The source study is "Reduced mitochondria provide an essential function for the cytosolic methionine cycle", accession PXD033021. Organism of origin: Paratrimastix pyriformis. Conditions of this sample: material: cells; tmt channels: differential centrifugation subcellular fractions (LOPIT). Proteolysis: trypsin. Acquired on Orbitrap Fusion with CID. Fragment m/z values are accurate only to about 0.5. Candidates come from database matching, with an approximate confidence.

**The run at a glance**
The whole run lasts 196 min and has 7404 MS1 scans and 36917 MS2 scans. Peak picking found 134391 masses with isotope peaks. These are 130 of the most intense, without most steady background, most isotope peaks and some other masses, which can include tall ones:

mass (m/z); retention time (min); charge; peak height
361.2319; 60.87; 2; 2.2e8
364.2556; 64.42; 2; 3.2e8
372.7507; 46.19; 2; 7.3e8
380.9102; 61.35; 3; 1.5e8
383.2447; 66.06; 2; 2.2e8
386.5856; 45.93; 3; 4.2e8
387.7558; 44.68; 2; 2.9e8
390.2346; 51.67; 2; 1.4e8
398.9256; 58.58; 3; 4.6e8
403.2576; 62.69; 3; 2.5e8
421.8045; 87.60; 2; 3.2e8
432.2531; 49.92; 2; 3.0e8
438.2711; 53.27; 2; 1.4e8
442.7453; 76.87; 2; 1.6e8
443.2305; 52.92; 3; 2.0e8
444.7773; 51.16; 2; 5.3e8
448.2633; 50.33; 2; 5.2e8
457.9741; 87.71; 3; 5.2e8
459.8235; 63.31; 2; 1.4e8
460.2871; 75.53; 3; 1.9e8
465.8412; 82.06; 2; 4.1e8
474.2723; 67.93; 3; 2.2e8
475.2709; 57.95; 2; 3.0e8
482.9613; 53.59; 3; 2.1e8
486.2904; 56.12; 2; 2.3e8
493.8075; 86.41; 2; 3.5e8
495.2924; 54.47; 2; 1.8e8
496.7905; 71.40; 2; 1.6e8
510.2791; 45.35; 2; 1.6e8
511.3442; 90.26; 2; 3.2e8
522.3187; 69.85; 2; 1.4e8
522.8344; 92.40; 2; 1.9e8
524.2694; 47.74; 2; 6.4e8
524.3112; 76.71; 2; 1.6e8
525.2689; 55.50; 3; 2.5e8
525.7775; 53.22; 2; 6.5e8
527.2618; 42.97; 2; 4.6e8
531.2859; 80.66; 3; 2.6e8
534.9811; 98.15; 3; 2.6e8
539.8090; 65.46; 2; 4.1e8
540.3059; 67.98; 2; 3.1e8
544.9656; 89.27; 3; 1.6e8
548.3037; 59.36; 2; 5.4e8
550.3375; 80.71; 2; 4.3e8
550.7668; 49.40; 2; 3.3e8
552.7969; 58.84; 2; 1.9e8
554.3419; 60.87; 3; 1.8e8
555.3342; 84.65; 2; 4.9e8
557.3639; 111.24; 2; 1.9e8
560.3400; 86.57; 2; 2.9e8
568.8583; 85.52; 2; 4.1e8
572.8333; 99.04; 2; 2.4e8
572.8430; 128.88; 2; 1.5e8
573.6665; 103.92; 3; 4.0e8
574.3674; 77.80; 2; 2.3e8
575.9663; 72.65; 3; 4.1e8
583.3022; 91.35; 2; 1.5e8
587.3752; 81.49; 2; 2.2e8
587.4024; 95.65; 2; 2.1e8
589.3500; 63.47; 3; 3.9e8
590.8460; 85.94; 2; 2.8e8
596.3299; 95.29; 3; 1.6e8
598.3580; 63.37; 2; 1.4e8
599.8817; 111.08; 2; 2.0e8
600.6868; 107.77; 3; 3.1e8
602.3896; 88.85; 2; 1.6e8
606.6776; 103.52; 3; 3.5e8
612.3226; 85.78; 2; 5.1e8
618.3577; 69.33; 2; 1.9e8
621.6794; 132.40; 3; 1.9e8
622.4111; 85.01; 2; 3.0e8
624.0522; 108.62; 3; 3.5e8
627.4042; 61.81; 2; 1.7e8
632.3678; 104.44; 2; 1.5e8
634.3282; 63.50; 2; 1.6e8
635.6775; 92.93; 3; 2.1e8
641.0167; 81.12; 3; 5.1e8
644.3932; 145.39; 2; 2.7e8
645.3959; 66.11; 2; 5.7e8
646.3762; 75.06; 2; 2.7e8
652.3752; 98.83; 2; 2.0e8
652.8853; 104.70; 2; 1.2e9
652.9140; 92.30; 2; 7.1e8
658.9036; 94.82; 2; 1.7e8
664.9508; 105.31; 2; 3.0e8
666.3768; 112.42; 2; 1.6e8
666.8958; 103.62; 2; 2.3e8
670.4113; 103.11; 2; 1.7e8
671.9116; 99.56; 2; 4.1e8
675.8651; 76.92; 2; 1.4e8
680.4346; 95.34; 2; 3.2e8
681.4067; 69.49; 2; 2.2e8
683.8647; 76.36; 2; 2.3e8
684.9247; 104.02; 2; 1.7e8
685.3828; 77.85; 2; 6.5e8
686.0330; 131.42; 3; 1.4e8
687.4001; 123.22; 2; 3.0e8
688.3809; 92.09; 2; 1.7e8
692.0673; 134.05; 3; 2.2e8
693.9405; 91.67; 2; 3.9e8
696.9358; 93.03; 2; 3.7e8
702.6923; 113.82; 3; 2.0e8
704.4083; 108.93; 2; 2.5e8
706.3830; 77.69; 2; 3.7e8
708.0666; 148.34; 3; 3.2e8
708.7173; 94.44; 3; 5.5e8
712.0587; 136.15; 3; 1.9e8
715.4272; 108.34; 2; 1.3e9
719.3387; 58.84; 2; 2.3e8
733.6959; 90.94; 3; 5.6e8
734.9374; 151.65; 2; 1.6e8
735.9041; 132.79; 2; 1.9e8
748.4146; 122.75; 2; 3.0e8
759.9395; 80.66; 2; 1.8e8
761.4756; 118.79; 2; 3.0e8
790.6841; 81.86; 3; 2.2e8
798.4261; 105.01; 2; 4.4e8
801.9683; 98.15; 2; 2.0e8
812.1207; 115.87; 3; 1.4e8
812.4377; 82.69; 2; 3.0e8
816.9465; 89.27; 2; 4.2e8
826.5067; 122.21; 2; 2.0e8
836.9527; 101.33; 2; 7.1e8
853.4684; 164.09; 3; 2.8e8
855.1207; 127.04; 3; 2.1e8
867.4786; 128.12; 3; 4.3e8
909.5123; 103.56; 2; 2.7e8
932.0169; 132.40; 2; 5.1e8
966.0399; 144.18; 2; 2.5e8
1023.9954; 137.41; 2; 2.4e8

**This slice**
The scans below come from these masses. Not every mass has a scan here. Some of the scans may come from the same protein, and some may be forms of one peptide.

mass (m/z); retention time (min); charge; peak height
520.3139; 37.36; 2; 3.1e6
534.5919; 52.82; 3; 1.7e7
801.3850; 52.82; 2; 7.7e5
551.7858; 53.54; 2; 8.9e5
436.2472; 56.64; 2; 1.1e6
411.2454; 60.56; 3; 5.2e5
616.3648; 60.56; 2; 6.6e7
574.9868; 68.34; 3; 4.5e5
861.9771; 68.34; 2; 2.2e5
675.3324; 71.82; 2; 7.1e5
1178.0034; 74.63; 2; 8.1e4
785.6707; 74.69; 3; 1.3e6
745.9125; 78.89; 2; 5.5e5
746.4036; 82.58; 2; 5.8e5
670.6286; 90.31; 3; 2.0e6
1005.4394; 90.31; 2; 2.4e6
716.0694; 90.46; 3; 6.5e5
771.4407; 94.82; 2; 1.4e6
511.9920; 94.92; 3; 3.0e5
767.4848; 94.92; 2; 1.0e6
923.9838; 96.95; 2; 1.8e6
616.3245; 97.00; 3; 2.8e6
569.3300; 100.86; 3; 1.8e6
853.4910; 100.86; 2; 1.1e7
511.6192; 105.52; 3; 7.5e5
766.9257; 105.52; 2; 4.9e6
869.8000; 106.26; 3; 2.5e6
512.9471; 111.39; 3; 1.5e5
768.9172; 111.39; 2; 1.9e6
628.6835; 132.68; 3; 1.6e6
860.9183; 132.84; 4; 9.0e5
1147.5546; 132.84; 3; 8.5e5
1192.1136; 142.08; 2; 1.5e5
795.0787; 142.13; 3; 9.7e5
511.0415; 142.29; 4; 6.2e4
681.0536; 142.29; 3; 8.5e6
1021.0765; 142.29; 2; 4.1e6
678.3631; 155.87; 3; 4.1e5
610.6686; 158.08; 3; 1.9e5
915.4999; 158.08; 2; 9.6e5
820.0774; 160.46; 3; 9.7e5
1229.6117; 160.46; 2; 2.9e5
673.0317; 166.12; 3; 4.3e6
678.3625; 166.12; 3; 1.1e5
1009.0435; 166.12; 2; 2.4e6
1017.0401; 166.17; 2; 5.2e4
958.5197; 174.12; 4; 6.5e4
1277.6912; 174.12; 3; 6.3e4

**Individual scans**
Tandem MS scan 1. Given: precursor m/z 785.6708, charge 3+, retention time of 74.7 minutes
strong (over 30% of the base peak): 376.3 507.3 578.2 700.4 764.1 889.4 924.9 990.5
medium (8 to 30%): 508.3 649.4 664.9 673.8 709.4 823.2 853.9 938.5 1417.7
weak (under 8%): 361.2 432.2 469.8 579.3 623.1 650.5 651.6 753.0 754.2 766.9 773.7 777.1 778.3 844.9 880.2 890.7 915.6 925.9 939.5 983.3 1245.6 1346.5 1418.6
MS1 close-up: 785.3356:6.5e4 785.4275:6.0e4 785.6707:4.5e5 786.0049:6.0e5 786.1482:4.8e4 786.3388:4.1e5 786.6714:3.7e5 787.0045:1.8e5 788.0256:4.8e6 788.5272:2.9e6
Ranked matches:
#1 [TMT6plex]-STC[Carbamidomethyl]NMC[Carbamidomethyl]DM[Oxidation]TAC[Carbamidomethyl]EAAMK[TMT6plex] (prob. 95%)
#2 [TMT6plex]-STC[Carbamidomethyl]NM[Oxidation]C[Carbamidomethyl]DMTAC[Carbamidomethyl]EAAMK[TMT6plex] (prob. 5%)
Labelled peaks (first sequence): y1+ = 376.3; y6++ = 469.8; y2+ = 507.3; y2+ 13C = 508.3; y3+ or b3+ = 578.2; b8++ = 623.1; y4+ = 649.4; y4+ 13C = 650.5; b9-H2O++ = 664.9; b9++ = 673.8; b10-H2O++ = 700.4; b10++ = 709.4; y11++ = 766.9; y5+ = 778.3; b5+ = 823.2; b12-H2O++ = 844.9; b12++ = 853.9; y13++ or b13++ = 889.4; b14++ = 924.9; y6+ = 938.5; y6+ 13C = 939.5; b6+ = 983.3; b15++ = 990.5; b8+ = 1245.6; b9+ = 1346.5; b10+ = 1417.7; b10+ 13C = 1418.6

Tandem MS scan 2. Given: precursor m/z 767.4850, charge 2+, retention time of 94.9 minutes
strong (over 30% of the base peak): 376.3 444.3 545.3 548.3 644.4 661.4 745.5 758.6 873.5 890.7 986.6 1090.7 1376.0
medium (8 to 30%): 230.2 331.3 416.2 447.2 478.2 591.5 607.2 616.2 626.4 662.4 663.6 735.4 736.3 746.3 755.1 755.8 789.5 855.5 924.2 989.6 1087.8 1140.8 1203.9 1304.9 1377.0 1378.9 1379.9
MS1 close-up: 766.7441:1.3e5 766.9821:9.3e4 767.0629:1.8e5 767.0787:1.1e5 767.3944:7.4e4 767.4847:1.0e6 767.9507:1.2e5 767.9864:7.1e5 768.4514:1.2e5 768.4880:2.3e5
Ranked matches:
#1 [TMT6plex]-TITVTQITAK[TMT6plex] (prob. 99%)
Labelled peaks: b1+ = 331.3; y1+ = 376.3; a2+ = 416.2; b2+ = 444.3; y2+ = 447.2; b3+ = 545.3; y3+ = 548.3; a4+ = 616.2; b4-H2O+ = 626.4; b4+ = 644.4; y4+ = 661.4; y4+ 13C = 662.4; b5+ = 745.5; p-H2O++ = 758.6; y5+ = 789.5; b6-H2O+ = 855.5; b6+ = 873.5; y6+ = 890.7; b7+ = 986.6; y7+ = 989.6; b8+ = 1087.8; y8+ = 1090.7; b9-H2O+ = 1140.8; y9+ = 1203.9

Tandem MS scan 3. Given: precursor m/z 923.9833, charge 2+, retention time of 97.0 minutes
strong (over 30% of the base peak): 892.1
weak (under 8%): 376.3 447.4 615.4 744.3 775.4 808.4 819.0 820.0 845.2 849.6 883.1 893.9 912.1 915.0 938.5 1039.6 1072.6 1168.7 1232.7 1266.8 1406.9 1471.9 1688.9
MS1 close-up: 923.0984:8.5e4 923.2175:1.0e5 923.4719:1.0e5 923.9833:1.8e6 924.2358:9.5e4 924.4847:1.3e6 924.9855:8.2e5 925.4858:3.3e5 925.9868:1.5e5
Ranked matches:
#1 [TMT6plex]-FGM[Oxidation]GGLTYC[Carbamidomethyl]PAAK[TMT6plex] (prob. 90%)
Labelled peaks: y1+ = 376.3; y2+ = 447.4; y4+ = 615.4; y5+ = 775.4; b8+ = 1072.6; b9+ = 1232.7

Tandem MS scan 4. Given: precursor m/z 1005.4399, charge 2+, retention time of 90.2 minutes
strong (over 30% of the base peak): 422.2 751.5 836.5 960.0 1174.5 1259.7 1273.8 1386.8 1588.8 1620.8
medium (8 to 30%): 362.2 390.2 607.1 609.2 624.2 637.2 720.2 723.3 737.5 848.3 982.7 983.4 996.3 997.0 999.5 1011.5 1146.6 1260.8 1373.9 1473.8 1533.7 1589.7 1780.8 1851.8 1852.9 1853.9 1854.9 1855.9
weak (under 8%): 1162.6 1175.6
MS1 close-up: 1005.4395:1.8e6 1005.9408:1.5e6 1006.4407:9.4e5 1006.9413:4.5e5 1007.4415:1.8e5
Ranked matches:
#1 [TMT6plex]-C[Carbamidomethyl]SC[Carbamidomethyl]NPYYVLSDC[Carbamidomethyl]SR (prob. 99%)
Labelled peaks: a1+ = 362.2; b1+ = 390.2; y3+ = 422.2; y5+ = 624.2; a4+ = 723.3; y6+ = 737.5; b4+ = 751.5; y7+ = 836.5; b5+ = 848.3; p-H2O++ = 996.3; y8+ = 999.5; b6+ = 1011.5; a7+ = 1146.6; y9+ = 1162.6; b7+ = 1174.5; b7+ 13C = 1175.6; y10+ = 1259.7; y10+ 13C = 1260.8; b8+ = 1273.8; y11+ = 1373.9; b9+ = 1386.8; b10+ = 1473.8; y12+ = 1533.7; b11+ = 1588.8; b11+ 13C = 1589.7; y13+ = 1620.8

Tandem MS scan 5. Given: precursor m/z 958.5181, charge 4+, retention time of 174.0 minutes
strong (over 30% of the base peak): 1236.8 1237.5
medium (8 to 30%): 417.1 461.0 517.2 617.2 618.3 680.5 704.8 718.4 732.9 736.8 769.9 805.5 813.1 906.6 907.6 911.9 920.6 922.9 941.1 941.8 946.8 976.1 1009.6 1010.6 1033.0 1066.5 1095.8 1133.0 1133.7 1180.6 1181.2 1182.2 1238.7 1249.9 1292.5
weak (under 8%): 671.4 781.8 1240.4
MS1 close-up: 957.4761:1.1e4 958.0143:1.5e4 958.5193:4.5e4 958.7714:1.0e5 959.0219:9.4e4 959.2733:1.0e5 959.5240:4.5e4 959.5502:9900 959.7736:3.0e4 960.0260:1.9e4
Ranked matches:
#1 [TMT6plex]-TYLNQALTDPNAVALYHMLLPATLATSTSLEIR (prob. 90%)
Labelled peaks: y3+ = 417.1; y5+ = 617.2; y13-H2O++ = 671.4; y13++ = 680.5; y6+ = 718.4; y7+ = 805.5; y8+ = 906.6; y8+ 13C = 907.6; b6+ = 920.6; b19++ = 1180.6; b20++ = 1236.8

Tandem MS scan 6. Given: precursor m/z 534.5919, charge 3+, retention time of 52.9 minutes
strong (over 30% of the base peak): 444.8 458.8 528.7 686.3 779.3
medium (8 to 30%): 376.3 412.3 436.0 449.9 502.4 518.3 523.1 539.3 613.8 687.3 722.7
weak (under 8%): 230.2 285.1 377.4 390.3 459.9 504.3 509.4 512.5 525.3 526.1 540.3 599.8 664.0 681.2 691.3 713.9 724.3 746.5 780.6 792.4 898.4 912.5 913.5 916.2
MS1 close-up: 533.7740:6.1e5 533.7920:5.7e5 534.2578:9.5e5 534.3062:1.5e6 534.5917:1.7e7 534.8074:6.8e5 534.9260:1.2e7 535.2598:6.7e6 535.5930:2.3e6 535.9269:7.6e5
Ranked matches:
#1 [TMT6plex]-C[Carbamidomethyl]C[Carbamidomethyl]NDHFYK[TMT6plex] (prob. 99%)
Labelled peaks: y1+ = 376.3; y1+ 13C = 377.4; y4++ = 412.3; b5-H2O++ = 449.9; b5++ = 458.8; b6-H2O++ = 523.1; p-H2O+++ = 528.7; y2+ = 539.3; y2+ 13C = 540.3; b7++ = 613.8; y3+ = 686.3; y3+ 13C = 687.3; b4+ = 779.3; b5-H2O+ = 898.4; b5+ = 916.2

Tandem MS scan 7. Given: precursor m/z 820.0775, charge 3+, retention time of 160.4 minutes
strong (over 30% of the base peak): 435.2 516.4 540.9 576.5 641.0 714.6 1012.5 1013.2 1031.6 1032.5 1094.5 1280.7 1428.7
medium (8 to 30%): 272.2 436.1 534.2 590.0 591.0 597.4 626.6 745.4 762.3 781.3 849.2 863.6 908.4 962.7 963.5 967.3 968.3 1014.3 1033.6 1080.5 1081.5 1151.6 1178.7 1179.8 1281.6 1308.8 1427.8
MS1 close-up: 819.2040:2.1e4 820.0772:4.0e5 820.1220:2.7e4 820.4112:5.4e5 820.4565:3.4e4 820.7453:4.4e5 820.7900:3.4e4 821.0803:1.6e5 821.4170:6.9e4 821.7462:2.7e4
Ranked matches:
#1 [TMT6plex]-SYGEDWLAEFPATDLVYPR (prob. 99%)
Labelled peaks: y2+ = 272.2; y3+ = 435.2; y3+ 13C = 436.1; y9++ = 516.4; y4+ = 534.2; b7++ = 540.9; b8++ = 576.5; y10++ = 590.0; b9++ = 641.0; b10++ = 714.6; y6-NH3+ = 745.4; y6+ = 762.3; b5+ = 781.3; b13++ = 849.2; y7+ = 863.6; b6+ = 967.3; b6+ 13C = 968.3; b16++ = 1012.5; y9+ = 1031.6; y9+ 13C = 1032.5; b7+ = 1080.5; b7+ 13C = 1081.5; b8+ = 1151.6; y10+ = 1178.7; b9+ = 1280.7; b9+ 13C = 1281.6; b10+ = 1427.8

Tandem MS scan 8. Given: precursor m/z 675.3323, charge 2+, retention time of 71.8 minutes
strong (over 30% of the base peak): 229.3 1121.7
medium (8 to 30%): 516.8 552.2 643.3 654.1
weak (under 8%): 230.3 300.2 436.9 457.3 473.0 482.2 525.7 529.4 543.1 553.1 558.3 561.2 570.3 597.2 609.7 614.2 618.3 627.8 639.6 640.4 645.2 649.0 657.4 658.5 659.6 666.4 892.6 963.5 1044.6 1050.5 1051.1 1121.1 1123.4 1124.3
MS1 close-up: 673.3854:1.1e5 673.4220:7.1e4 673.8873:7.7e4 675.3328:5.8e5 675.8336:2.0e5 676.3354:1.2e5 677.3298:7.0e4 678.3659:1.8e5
Ranked matches:
#1 [TMT6plex]-AQSESC[Carbamidomethyl]ASAPL (prob. 99%)
Labelled peaks: y2+ = 229.3; y3+ = 300.2; p-H2O++ = 666.4; b7+ = 963.5; b8+ = 1050.5; b9+ = 1121.7

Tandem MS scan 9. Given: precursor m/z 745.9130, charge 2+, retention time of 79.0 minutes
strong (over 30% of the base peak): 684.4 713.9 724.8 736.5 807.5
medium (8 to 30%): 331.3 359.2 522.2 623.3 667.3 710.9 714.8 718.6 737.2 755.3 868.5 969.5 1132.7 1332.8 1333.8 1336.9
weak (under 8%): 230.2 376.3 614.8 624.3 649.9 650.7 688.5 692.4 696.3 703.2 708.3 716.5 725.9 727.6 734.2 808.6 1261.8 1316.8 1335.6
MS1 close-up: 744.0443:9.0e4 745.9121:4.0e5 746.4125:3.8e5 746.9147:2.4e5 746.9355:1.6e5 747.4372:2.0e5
Ranked matches:
#1 [TMT6plex]-EYTLAPGQNLR (prob. 99%)
Labelled peaks: a1+ = 331.3; b1+ = 359.2; b2+ = 522.2; b3+ = 623.3; b3+ 13C = 624.3; y6-NH3+ = 667.3; y6+ = 684.4; a4+ = 708.3; b4-H2O+ = 718.6; b4+ = 736.5; p-H2O++ = 737.2; y7+ = 755.3; b5+ = 807.5; b5+ 13C = 808.6; y8+ = 868.5; y9+ = 969.5; y10+ = 1132.7; b10+ = 1316.8

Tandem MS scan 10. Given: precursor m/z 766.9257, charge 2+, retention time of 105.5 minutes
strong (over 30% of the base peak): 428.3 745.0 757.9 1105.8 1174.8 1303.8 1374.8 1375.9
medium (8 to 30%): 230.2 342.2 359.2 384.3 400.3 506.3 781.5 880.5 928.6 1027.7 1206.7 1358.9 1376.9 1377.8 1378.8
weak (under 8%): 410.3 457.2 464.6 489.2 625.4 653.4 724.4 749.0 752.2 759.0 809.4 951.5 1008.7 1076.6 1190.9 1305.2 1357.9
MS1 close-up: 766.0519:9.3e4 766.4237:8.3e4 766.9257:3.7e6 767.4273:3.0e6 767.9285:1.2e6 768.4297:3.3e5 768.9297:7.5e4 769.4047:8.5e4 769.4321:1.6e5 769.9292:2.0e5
Ranked matches:
#1 [TMT6plex]-PTPGAAGFVFPSR (prob. 99%)
Labelled peaks: y3-NH3+ = 342.2; y3+ = 359.2; a2+ = 400.3; b2-H2O+ = 410.3; b2+ = 428.3; y4-NH3+ = 489.2; y4+ = 506.3; a5+ = 625.4; b5+ = 653.4; b6+ = 724.4; p-H2O++ = 757.9; b7+ = 781.5; y7+ = 809.4; y8+ = 880.5; b8+ = 928.6; y9+ = 951.5; y10+ = 1008.7; b9+ = 1027.7; y11+ = 1105.8; b10+ = 1174.8; y12+ = 1206.7; b12+ = 1358.9

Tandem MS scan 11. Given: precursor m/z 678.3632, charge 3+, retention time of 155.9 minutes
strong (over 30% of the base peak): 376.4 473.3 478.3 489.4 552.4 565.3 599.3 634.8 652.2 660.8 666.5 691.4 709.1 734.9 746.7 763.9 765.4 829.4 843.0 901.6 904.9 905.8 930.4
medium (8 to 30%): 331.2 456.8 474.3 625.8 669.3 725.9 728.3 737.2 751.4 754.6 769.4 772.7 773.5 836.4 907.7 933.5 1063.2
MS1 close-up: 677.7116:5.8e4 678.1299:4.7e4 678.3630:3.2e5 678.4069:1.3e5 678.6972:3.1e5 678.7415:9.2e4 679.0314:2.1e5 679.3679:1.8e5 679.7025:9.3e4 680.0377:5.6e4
Ranked matches:
#1 [TMT6plex]-AFM[Oxidation]FSTPVAAISSFVGR (prob. 99%)
Labelled peaks: y3+ = 331.2; y4+ = 478.3; y11++ = 552.4; y5+ = 565.3; b9++ = 599.3; b10-H2O++ = 625.8; b10++ = 634.8; y6+ = 652.2; b11++ = 691.4; b12-H2O++ = 725.9; b12++ = 734.9; y7+ = 765.4; b13-H2O++ = 769.4; b5+ = 829.4; y8+ = 836.4; b14-H2O++ = 843.0; b15++ = 901.6; b6+ = 930.4

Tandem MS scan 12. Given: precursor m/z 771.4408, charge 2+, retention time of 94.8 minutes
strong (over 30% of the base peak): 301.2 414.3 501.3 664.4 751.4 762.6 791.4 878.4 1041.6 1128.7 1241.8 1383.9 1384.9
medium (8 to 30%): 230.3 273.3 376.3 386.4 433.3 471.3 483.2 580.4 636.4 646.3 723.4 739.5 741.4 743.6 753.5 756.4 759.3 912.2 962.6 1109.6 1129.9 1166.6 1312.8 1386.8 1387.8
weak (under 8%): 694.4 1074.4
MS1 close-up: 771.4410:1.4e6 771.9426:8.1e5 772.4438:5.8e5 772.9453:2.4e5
Ranked matches:
#1 [TMT6plex]-AISYSPNFGK[TMT6plex] (prob. 99%)
Labelled peaks: a1+ = 273.3; b1+ = 301.2; y1+ = 376.3; a2+ = 386.4; b2+ = 414.3; y2+ = 433.3; b3-H2O+ = 483.2; b3+ = 501.3; y3+ = 580.4; a4+ = 636.4; b4-H2O+ = 646.3; b4+ = 664.4; y4+ = 694.4; b5+ = 751.4; p-H2O++ = 762.6; y5+ = 791.4; y6+ = 878.4; b7+ = 962.6; y7+ = 1041.6; b8+ = 1109.6; y8+ = 1128.7; y8+ 13C = 1129.9; b9+ = 1166.6; y9+ = 1241.8

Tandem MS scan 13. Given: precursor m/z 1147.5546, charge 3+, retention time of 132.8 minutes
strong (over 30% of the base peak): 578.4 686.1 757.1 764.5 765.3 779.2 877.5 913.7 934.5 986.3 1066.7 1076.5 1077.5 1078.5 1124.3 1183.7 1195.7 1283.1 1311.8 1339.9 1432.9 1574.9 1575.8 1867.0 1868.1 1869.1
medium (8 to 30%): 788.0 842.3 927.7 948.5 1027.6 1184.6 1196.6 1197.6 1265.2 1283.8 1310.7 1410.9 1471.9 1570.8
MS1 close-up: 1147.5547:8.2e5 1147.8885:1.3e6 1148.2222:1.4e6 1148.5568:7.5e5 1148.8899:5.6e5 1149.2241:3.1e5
Ranked matches:
#1 [TMT6plex]-DC[Carbamidomethyl]VTHAYPNTWPSLC[Carbamidomethyl]VDSC[Carbamidomethyl]ALWTTK[TMT6plex] (prob. 90%)
Labelled peaks: y3+ = 578.4; y4+ = 764.5; y4+ 13C = 765.3; b11++ = 788.0; b5+ or y12++ = 842.3; y5+ = 877.5; b6+ = 913.7; b14-H2O++ = 927.7; y14++ = 934.5; y6+ = 948.5; b7+ = 1076.5; y8+ = 1195.7; y8+ 13C = 1196.6; y9+ = 1310.7; b11+ = 1574.9; b11+ 13C = 1575.8; y14+ = 1867.0; y14+ 13C = 1868.1

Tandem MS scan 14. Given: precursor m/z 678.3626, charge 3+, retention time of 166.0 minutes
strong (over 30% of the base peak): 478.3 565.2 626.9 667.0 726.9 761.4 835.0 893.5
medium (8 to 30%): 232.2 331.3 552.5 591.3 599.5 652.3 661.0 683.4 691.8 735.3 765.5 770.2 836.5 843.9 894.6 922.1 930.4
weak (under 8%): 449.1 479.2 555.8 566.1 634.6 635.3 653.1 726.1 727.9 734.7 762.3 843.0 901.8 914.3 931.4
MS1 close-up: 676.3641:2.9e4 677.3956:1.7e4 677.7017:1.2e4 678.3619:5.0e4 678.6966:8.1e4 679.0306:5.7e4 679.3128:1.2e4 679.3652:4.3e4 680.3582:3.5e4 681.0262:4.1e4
The same precursor as scan 11, but 10 min later. The peaks in common include scan 11's b12++, y3+, y4+, y5+, y6+, y7+, y8+ and y11++.
Ranked matches:
#1 [TMT6plex]-AFM[Oxidation]FSTPVAAISSFVGR (prob. 99%)
Labelled peaks: y2+ = 232.2; y3+ = 331.3; y4+ = 478.3; y4+ 13C = 479.2; y11++ = 552.5; y5+ = 565.2; y5+ 13C = 566.1; b9++ = 599.5; y6+ = 652.3; y6+ 13C = 653.1; b11++ = 691.8; b12-H2O++ = 726.1; b12++ = 735.3; y7+ = 765.5; y8+ = 836.5; b14-H2O++ = 843.0; b6+ = 930.4; b6+ 13C = 931.4

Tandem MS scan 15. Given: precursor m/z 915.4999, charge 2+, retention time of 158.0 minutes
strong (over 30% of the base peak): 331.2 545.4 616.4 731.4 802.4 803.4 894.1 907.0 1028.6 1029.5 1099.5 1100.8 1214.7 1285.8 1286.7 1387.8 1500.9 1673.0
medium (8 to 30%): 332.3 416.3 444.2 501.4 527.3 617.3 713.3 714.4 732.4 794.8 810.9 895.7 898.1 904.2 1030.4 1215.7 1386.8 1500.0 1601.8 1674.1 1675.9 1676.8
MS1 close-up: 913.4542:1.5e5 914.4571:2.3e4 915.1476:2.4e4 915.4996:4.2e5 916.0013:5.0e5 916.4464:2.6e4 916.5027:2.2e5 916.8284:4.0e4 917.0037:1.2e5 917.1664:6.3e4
Ranked matches:
#1 [TMT6plex]-TLTWAPWEWVGVR (prob. 99%)
Labelled peaks: y3+ or b1+ = 331.2; a2+ = 416.3; b2+ = 444.2; b3-H2O+ = 527.3; b3+ = 545.4; y5+ = 616.4; y5+ 13C = 617.3; b4+ = 731.4; b4+ 13C = 732.4; b5+ = 802.4; b5+ 13C = 803.4; y8+ = 1028.6; y9+ = 1099.5; b8+ = 1214.7; b8+ 13C = 1215.7; y10+ = 1285.8; y11+ = 1386.8; y12+ or b10+ = 1500.0

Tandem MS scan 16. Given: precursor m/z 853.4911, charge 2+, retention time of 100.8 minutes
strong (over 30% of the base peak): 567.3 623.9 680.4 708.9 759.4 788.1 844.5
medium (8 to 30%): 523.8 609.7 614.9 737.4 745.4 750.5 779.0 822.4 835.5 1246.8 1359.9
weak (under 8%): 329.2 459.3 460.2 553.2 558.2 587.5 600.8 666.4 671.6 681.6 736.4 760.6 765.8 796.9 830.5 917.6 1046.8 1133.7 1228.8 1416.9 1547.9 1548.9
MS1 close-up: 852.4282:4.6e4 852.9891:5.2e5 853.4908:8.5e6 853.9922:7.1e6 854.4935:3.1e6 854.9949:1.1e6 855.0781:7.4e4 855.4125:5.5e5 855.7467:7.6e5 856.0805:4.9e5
Ranked matches:
#1 [TMT6plex]-K[TMT6plex]SNEESLLGTGL (prob. 99%)
Labelled peaks: y4-H2O+ = 329.2; b6++ = 567.3; b1+ = 587.5; b7-H2O++ = 614.9; b7++ = 623.9; b8++ = 680.4; b9++ = 708.9; b10-H2O++ = 750.5; b10++ = 759.4; b11-H2O++ = 779.0; b11++ = 788.1; p-H2O++ = 844.5; b4+ = 917.6; b5+ = 1046.8; b6+ = 1133.7; b7-H2O+ = 1228.8; b7+ = 1246.8; b8+ = 1359.9; b9+ = 1416.9

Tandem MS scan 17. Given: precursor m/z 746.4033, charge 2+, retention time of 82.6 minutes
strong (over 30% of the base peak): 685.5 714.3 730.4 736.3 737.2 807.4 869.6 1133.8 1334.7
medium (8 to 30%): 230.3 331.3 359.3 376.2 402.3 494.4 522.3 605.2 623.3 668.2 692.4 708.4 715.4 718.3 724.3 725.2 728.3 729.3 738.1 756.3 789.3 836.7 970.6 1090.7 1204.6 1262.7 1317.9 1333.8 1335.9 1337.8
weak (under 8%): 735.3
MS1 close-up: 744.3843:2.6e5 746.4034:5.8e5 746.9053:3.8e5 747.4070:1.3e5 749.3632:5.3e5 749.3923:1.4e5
Compared with scan 9, this peptide measures about 0.98 Da heavier. Recurring here: that scan's b1+, b2+, b3+, b4+ and b5+.
Ranked matches:
#1 [TMT6plex]-EYTLAPGQ[Deamidated]NLR (prob. 95%)
Labelled peaks: a1+ = 331.3; b1+ = 359.3; y3+ = 402.3; a2+ = 494.4; b2+ = 522.3; b3+ = 623.3; y6+ = 685.5; a4+ = 708.4; b4-H2O+ = 718.3; b4+ = 736.3; p-H2O++ = 737.2; y7+ = 756.3; b5+ = 807.4; y8+ = 869.6; y9+ = 970.6; b8+ = 1090.7; y10+ = 1133.8; b9+ = 1204.6; b10+ = 1317.9

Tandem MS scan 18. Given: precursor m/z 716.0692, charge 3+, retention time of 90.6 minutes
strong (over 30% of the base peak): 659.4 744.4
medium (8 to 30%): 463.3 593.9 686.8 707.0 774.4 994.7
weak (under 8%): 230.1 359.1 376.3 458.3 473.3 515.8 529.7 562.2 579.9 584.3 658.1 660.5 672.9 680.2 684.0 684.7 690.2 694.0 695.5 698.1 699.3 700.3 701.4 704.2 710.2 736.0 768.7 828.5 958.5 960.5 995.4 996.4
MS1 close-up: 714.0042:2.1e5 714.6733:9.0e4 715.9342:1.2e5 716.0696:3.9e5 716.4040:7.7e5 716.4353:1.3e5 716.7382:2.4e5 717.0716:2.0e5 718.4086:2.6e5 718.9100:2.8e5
Ranked matches:
#1 [TMT6plex]-EK[TMT6plex]PNMQWDPVSK[TMT6plex] (prob. 99%)
Labelled peaks: y1+ = 376.3; y2+ = 463.3; y3+ = 562.2; b6++ = 593.9; y4+ = 659.4; y4+ 13C = 660.5; b7++ = 686.8; y10-H2O++ = 707.0; b8++ = 744.4; y5+ = 774.4; y6+ = 960.5

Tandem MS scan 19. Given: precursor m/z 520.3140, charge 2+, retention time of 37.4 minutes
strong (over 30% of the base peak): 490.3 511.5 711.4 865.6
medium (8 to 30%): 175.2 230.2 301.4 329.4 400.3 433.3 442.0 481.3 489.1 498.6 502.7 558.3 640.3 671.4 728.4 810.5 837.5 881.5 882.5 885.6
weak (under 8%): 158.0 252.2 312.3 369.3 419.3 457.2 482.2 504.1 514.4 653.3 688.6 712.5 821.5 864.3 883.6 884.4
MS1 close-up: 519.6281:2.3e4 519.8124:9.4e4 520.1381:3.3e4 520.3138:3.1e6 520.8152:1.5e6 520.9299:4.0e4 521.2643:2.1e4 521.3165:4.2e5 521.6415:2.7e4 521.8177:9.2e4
Ranked matches:
#1 [TMT6plex]-VAGTIGHR (prob. 99%)
Labelled peaks: y1-NH3+ = 158.0; y1+ = 175.2; a1+ = 301.4; y2+ = 312.3; b1+ = 329.4; y3+ = 369.3; b2+ = 400.3; b7++ = 433.3; b3+ = 457.2; p-H2O++ = 511.5; b4+ = 558.3; y6+ = 640.3; b5-H2O+ = 653.3; b5+ = 671.4; y7+ = 711.4; y7+ 13C = 712.5; b6+ = 728.4; a7+ = 837.5; b7+ = 865.6

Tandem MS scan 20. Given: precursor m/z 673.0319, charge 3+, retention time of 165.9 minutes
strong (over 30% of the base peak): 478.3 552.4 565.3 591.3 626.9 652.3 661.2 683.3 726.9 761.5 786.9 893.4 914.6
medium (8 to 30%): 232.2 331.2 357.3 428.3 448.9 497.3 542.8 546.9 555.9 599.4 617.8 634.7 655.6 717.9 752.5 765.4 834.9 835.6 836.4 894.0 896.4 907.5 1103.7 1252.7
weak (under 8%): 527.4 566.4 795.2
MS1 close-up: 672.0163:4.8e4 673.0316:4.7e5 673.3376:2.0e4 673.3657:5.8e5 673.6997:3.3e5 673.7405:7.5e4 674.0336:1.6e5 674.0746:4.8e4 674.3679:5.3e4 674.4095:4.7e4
Compared with scan 14, the neutral mass is about 15.99 Da lighter. Recurring here: that scan's y2+, y3+, y4+, y5+, y6+, y7+, y8+ and y11++. Shifted by that mass, divided by the ion's charge: scan 14's b6+ to 914.6, b9++ to 591.3, b11++ to 683.3, b12++ to 726.9.
Ranked matches:
#1 [TMT6plex]-AFMFSTPVAAISSFVGR (prob. 99%)
Labelled peaks: y2+ = 232.2; y3+ = 331.2; y4+ = 478.3; b8-H2O++ = 546.9; y11++ = 552.4; b8++ = 555.9; y5+ = 565.3; y5+ 13C = 566.4; b9++ = 591.3; b10-H2O++ = 617.8; b10++ = 626.9; y6+ = 652.3; b11++ = 683.3; b12-H2O++ = 717.9; b12++ = 726.9; b13-H2O++ = 761.5; y7+ = 765.4; b5-H2O+ = 795.2; b14-H2O++ = 834.9; y8+ = 836.4; b15++ = 893.4; b6-H2O+ = 896.4; y9+ = 907.5; b6+ = 914.6; y11+ = 1103.7; b10+ = 1252.7

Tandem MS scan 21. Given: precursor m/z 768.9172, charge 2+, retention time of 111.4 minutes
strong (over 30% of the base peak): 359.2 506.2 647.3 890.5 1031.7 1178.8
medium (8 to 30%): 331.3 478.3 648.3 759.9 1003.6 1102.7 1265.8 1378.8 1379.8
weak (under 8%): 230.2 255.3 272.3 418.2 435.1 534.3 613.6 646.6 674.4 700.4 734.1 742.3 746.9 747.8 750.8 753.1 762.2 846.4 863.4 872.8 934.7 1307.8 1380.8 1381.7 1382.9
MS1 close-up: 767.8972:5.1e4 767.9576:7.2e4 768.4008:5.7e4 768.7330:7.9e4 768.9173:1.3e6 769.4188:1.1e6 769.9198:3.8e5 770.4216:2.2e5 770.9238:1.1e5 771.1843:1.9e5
Relative to scan 7, this peptide measures about 921.39 Da lighter. Shared peaks include scan 7's y2+, y3+, y4+, y7+, y9+ and y10+. Shifted by that mass: scan 7's b9+ to 359.2 (b1+ here), b10+ to 506.2 (b2+ here).
Ranked matches:
#1 [TMT6plex]-EFPATDLVYPR (prob. 99%)
Labelled peaks: y2-NH3+ = 255.3; y2+ = 272.3; a1+ = 331.3; b1+ = 359.2; y3-NH3+ = 418.2; y3+ = 435.1; a2+ = 478.3; b2+ = 506.2; y4+ = 534.3; a4+ = 646.6; y5+ = 647.3; y5+ 13C = 648.3; b4+ = 674.4; p-H2O++ = 759.9; y7-NH3+ = 846.4; y7+ = 863.4; b6+ = 890.5; y8+ = 934.7; b7+ = 1003.6; y9+ = 1031.7; b8+ = 1102.7; y10+ = 1178.8; b9+ = 1265.8

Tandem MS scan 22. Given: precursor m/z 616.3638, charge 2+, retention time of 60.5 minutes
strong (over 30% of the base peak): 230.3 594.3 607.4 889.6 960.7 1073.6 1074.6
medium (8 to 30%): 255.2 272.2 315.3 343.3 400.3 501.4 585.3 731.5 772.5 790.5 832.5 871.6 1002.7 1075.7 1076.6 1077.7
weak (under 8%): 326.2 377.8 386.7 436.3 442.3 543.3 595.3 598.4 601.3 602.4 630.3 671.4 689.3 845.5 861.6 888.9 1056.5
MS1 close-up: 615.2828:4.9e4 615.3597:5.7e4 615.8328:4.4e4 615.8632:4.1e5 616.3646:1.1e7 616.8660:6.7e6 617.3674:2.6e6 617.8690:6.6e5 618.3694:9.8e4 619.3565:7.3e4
Ranked matches:
#1 [TMT6plex]-LGTTSTVAPR (prob. 99%)
Labelled peaks: y2-NH3+ = 255.2; y2+ = 272.2; a1+ = 315.3; y3-NH3+ = 326.2; y3+ or b1+ = 343.3; b2+ = 400.3; y9-H2O++ = 436.3; y4+ = 442.3; b3+ = 501.4; y5+ = 543.3; b4+ = 602.4; p-H2O++ = 607.4; y6+ = 630.3; b5-H2O+ = 671.4; b5+ = 689.3; y7+ = 731.5; b6-H2O+ = 772.5; b6+ = 790.5; y8+ = 832.5; a7+ = 861.6; b7-H2O+ or y9-H2O+ = 871.6; y9+ or b7+ = 889.6; b8+ = 960.7

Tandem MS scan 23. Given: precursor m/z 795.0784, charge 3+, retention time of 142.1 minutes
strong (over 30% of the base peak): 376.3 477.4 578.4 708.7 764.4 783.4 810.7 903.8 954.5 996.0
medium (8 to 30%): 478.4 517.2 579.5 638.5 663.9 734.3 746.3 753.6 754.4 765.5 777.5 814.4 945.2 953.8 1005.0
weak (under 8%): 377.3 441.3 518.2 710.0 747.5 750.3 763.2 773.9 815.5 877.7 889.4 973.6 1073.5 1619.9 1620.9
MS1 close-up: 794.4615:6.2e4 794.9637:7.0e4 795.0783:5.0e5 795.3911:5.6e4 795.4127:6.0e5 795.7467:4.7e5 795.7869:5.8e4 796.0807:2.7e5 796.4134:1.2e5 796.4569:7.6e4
Relative to scan 13, the neutral mass is about 1057.43 Da lighter. Shared peaks include that scan's y3+, y4+ and y5+. Moved by the same mass: that scan's b11+ to 517.2 (b2+ here).
Ranked matches:
#1 [TMT6plex]-TWPSLC[Carbamidomethyl]VDSC[Carbamidomethyl]ALWTTK[TMT6plex] (prob. 99%)
Labelled peaks: y1+ = 376.3; y1+ 13C = 377.3; y2+ = 477.4; y2+ 13C = 478.4; b2+ = 517.2; y3+ = 578.4; y3+ 13C = 579.5; b9++ = 638.5; b11++ = 753.6; y4+ = 764.4; y4+ 13C = 765.5; b12++ = 810.7; b5+ = 814.4; b5+ 13C = 815.5; y5+ = 877.7; b13++ = 903.8; b14-H2O++ = 945.2; b14++ = 953.8; b7+ = 1073.5; b12+ = 1619.9; b12+ 13C = 1620.9

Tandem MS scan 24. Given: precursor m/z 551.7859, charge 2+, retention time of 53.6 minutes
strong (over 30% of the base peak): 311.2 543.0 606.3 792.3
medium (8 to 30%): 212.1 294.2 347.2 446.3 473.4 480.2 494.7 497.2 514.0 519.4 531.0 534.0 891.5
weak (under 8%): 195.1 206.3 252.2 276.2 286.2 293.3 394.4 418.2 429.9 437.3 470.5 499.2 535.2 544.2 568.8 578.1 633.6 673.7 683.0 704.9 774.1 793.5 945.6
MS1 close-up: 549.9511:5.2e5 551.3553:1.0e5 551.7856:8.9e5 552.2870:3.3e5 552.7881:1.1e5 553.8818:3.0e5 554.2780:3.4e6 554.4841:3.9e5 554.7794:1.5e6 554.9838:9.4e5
Ranked matches:
#1 NPVWSTAATR (prob. 99%)
Labelled peaks: b2-NH3+ = 195.1; b2+ = 212.1; y2+ = 276.2; b3-H2O+ = 293.3; b3-NH3+ = 294.2; b3+ = 311.2; y3+ = 347.2; y4+ = 418.2; y8++ = 446.3; b4-NH3+ = 480.2; y9++ = 494.7; b4+ = 497.2; y5+ = 519.4; p-H2O++ = 543.0; y6+ = 606.3; y7+ = 792.3; y7+ 13C = 793.5; y8+ = 891.5

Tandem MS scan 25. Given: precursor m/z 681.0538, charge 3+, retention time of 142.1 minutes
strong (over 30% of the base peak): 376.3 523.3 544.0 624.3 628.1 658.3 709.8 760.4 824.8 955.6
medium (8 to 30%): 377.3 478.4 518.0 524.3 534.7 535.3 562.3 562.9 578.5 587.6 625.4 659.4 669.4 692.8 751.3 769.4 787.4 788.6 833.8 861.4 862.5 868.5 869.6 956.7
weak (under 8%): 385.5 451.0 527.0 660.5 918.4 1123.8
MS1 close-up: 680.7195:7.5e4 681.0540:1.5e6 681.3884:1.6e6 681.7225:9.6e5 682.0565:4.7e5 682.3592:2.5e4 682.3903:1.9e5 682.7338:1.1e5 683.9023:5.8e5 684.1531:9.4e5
Ranked matches:
#1 [TMT6plex]-DITVPISPAMYTFK[TMT6plex] (prob. 99%)
Labelled peaks: y1+ = 376.3; y1+ 13C = 377.3; b7++ = 478.4; b8-H2O++ = 518.0; y2+ = 523.3; y2+ 13C = 524.3; b8++ = 527.0; y7++ = 544.0; b9++ = 562.3; y8++ = 587.6; y3+ = 624.3; y3+ 13C = 625.4; b10++ = 628.1; b4+ = 658.3; b4+ 13C = 659.4; y10++ = 692.8; b11++ = 709.8; b12++ = 760.4; y4-H2O+ = 769.4; y4+ = 787.4; y4+ 13C = 788.6; b13++ = 833.8; b6+ = 868.5; b6+ 13C = 869.6; y5+ = 918.4; b7+ = 955.6; b7+ 13C = 956.7; b9+ = 1123.8

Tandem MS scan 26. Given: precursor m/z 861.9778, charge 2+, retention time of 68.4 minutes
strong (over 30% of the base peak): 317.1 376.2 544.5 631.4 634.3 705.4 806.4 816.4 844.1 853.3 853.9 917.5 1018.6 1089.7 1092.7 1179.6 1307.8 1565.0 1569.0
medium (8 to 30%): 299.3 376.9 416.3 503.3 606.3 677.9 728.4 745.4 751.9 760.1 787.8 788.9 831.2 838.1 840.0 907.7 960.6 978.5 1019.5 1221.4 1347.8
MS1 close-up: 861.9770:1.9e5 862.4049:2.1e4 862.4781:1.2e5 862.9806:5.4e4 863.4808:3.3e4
Ranked matches:
#1 [TMT6plex]-SVSMATTANSPAK[TMT6plex] (prob. 99%)
Labelled peaks: b1+ = 317.1; y1+ = 376.2; b2+ = 416.3; b3+ = 503.3; y3+ = 544.5; a4+ = 606.3; y4+ = 631.4; b4+ = 634.3; b5+ = 705.4; y5-NH3+ = 728.4; y5+ = 745.4; b6+ = 806.4; y6+ = 816.4; p-H2O++ = 853.3; p-NH3++ = 853.9; y7+ = 917.5; b8-H2O+ = 960.6; b8+ = 978.5; y8+ = 1018.6; y8+ 13C = 1019.5; y9+ = 1089.7; b9+ = 1092.7; b10+ = 1179.6; y11+ = 1307.8; b12+ = 1347.8

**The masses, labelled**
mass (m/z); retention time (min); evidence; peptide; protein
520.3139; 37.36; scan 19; [TMT6plex]-VAGTIGHR; Tenascin (A0ABQ8UT77)
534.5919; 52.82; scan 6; [TMT6plex]-C[Carbamidomethyl]C[Carbamidomethyl]NDHFYK[TMT6plex]; Tenascin (A0ABQ8UT77)
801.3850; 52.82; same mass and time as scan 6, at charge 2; [TMT6plex]-C[Carbamidomethyl]C[Carbamidomethyl]NDHFYK[TMT6plex]; Tenascin (A0ABQ8UT77)
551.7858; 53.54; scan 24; NPVWSTAATR; Tenascin (A0ABQ8UT77)
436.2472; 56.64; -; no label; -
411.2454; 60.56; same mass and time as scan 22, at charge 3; [TMT6plex]-LGTTSTVAPR; Tenascin (A0ABQ8UT77)
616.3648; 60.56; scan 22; [TMT6plex]-LGTTSTVAPR; Tenascin (A0ABQ8UT77)
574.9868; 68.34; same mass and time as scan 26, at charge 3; [TMT6plex]-SVSMATTANSPAK[TMT6plex]; Tenascin (A0ABQ8UT77)
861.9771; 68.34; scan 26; [TMT6plex]-SVSMATTANSPAK[TMT6plex]; Tenascin (A0ABQ8UT77)
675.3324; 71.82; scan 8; [TMT6plex]-AQSESC[Carbamidomethyl]ASAPL; Tenascin (A0ABQ8UT77)
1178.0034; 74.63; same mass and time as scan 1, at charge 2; [TMT6plex]-STC[Carbamidomethyl]NMC[Carbamidomethyl]DM[Oxidation]TAC[Carbamidomethyl]EAAMK[TMT6plex] (site uncertain); Tenascin (A0ABQ8UT77)
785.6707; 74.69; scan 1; [TMT6plex]-STC[Carbamidomethyl]NMC[Carbamidomethyl]DM[Oxidation]TAC[Carbamidomethyl]EAAMK[TMT6plex] (site uncertain); Tenascin (A0ABQ8UT77)
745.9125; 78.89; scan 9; [TMT6plex]-EYTLAPGQNLR; Tenascin (A0ABQ8UT77)
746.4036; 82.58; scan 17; [TMT6plex]-EYTLAPGQ[Deamidated]NLR; Tenascin (A0ABQ8UT77)
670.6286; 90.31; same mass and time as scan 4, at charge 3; [TMT6plex]-C[Carbamidomethyl]SC[Carbamidomethyl]NPYYVLSDC[Carbamidomethyl]SR; Tenascin (A0ABQ8UT77)
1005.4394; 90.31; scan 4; [TMT6plex]-C[Carbamidomethyl]SC[Carbamidomethyl]NPYYVLSDC[Carbamidomethyl]SR; Tenascin (A0ABQ8UT77)
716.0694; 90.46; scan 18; [TMT6plex]-EK[TMT6plex]PNMQWDPVSK[TMT6plex]; Tenascin (A0ABQ8UT77)
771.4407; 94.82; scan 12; [TMT6plex]-AISYSPNFGK[TMT6plex]; Tenascin (A0ABQ8UT77)
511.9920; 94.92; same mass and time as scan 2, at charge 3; [TMT6plex]-TITVTQITAK[TMT6plex]; Tenascin (A0ABQ8UT77)
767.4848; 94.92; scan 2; [TMT6plex]-TITVTQITAK[TMT6plex]; Tenascin (A0ABQ8UT77)
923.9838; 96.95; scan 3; [TMT6plex]-FGM[Oxidation]GGLTYC[Carbamidomethyl]PAAK[TMT6plex]; Tenascin (A0ABQ8UT77)
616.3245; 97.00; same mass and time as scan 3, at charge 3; [TMT6plex]-FGM[Oxidation]GGLTYC[Carbamidomethyl]PAAK[TMT6plex]; Tenascin (A0ABQ8UT77)
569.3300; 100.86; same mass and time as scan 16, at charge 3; [TMT6plex]-K[TMT6plex]SNEESLLGTGL; Tenascin (A0ABQ8UT77)
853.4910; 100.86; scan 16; [TMT6plex]-K[TMT6plex]SNEESLLGTGL; Tenascin (A0ABQ8UT77)
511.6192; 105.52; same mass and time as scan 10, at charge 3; [TMT6plex]-PTPGAAGFVFPSR; Tenascin (A0ABQ8UT77)
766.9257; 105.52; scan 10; [TMT6plex]-PTPGAAGFVFPSR; Tenascin (A0ABQ8UT77)
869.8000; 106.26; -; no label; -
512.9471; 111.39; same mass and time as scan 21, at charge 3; [TMT6plex]-EFPATDLVYPR; Tenascin (A0ABQ8UT77)
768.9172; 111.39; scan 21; [TMT6plex]-EFPATDLVYPR; Tenascin (A0ABQ8UT77)
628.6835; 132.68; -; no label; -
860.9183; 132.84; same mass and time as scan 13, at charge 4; [TMT6plex]-DC[Carbamidomethyl]VTHAYPNTWPSLC[Carbamidomethyl]VDSC[Carbamidomethyl]ALWTTK[TMT6plex]; Tenascin (A0ABQ8UT77)
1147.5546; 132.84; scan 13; [TMT6plex]-DC[Carbamidomethyl]VTHAYPNTWPSLC[Carbamidomethyl]VDSC[Carbamidomethyl]ALWTTK[TMT6plex]; Tenascin (A0ABQ8UT77)
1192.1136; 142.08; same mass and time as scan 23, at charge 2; [TMT6plex]-TWPSLC[Carbamidomethyl]VDSC[Carbamidomethyl]ALWTTK[TMT6plex]; Tenascin (A0ABQ8UT77)
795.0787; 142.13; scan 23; [TMT6plex]-TWPSLC[Carbamidomethyl]VDSC[Carbamidomethyl]ALWTTK[TMT6plex]; Tenascin (A0ABQ8UT77)
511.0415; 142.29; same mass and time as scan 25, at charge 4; [TMT6plex]-DITVPISPAMYTFK[TMT6plex]; Tenascin (A0ABQ8UT77)
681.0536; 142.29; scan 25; [TMT6plex]-DITVPISPAMYTFK[TMT6plex]; Tenascin (A0ABQ8UT77)
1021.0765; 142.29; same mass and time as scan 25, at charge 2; [TMT6plex]-DITVPISPAMYTFK[TMT6plex]; Tenascin (A0ABQ8UT77)
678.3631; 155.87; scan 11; [TMT6plex]-AFM[Oxidation]FSTPVAAISSFVGR; Tenascin (A0ABQ8UT77)
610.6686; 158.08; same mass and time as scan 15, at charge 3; [TMT6plex]-TLTWAPWEWVGVR; Tenascin (A0ABQ8UT77)
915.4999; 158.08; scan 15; [TMT6plex]-TLTWAPWEWVGVR; Tenascin (A0ABQ8UT77)
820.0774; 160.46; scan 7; [TMT6plex]-SYGEDWLAEFPATDLVYPR; Tenascin (A0ABQ8UT77)
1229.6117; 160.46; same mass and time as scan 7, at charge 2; [TMT6plex]-SYGEDWLAEFPATDLVYPR; Tenascin (A0ABQ8UT77)
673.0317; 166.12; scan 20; [TMT6plex]-AFMFSTPVAAISSFVGR; Tenascin (A0ABQ8UT77)
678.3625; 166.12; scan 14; [TMT6plex]-AFM[Oxidation]FSTPVAAISSFVGR; Tenascin (A0ABQ8UT77)
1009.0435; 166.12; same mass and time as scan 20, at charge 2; [TMT6plex]-AFMFSTPVAAISSFVGR; Tenascin (A0ABQ8UT77)
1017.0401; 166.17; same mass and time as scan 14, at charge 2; [TMT6plex]-AFM[Oxidation]FSTPVAAISSFVGR; Tenascin (A0ABQ8UT77)
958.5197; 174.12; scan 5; [TMT6plex]-TYLNQALTDPNAVALYHMLLPATLATSTSLEIR; Tenascin (A0ABQ8UT77)
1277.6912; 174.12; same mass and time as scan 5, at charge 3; [TMT6plex]-TYLNQALTDPNAVALYHMLLPATLATSTSLEIR; Tenascin (A0ABQ8UT77)

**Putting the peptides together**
- Scans 1, 2, 3, 4, 5, 6, 7, 8, 9, 10, 11, 12, 13, 14, 15, 16, 17, 18, 19, 20, 21, 22, 23, 24, 25 and 26: 23 peptides of Tenascin (PAPYR_951, A0ABQ8UT77). These scans cover residues 1902-1944, 1955-1967, 2056-2063, 2073-2083, 2163-2173, 2226-2250, 2294-2312, 2350-2362, 2442-2461, 2488-2497, 2614-2640, 2790-2802, 2868-2884, 3018-3033, 3065-3072, 3156-3169, 3280-3291 and 3563-3574 of its 3574 residues.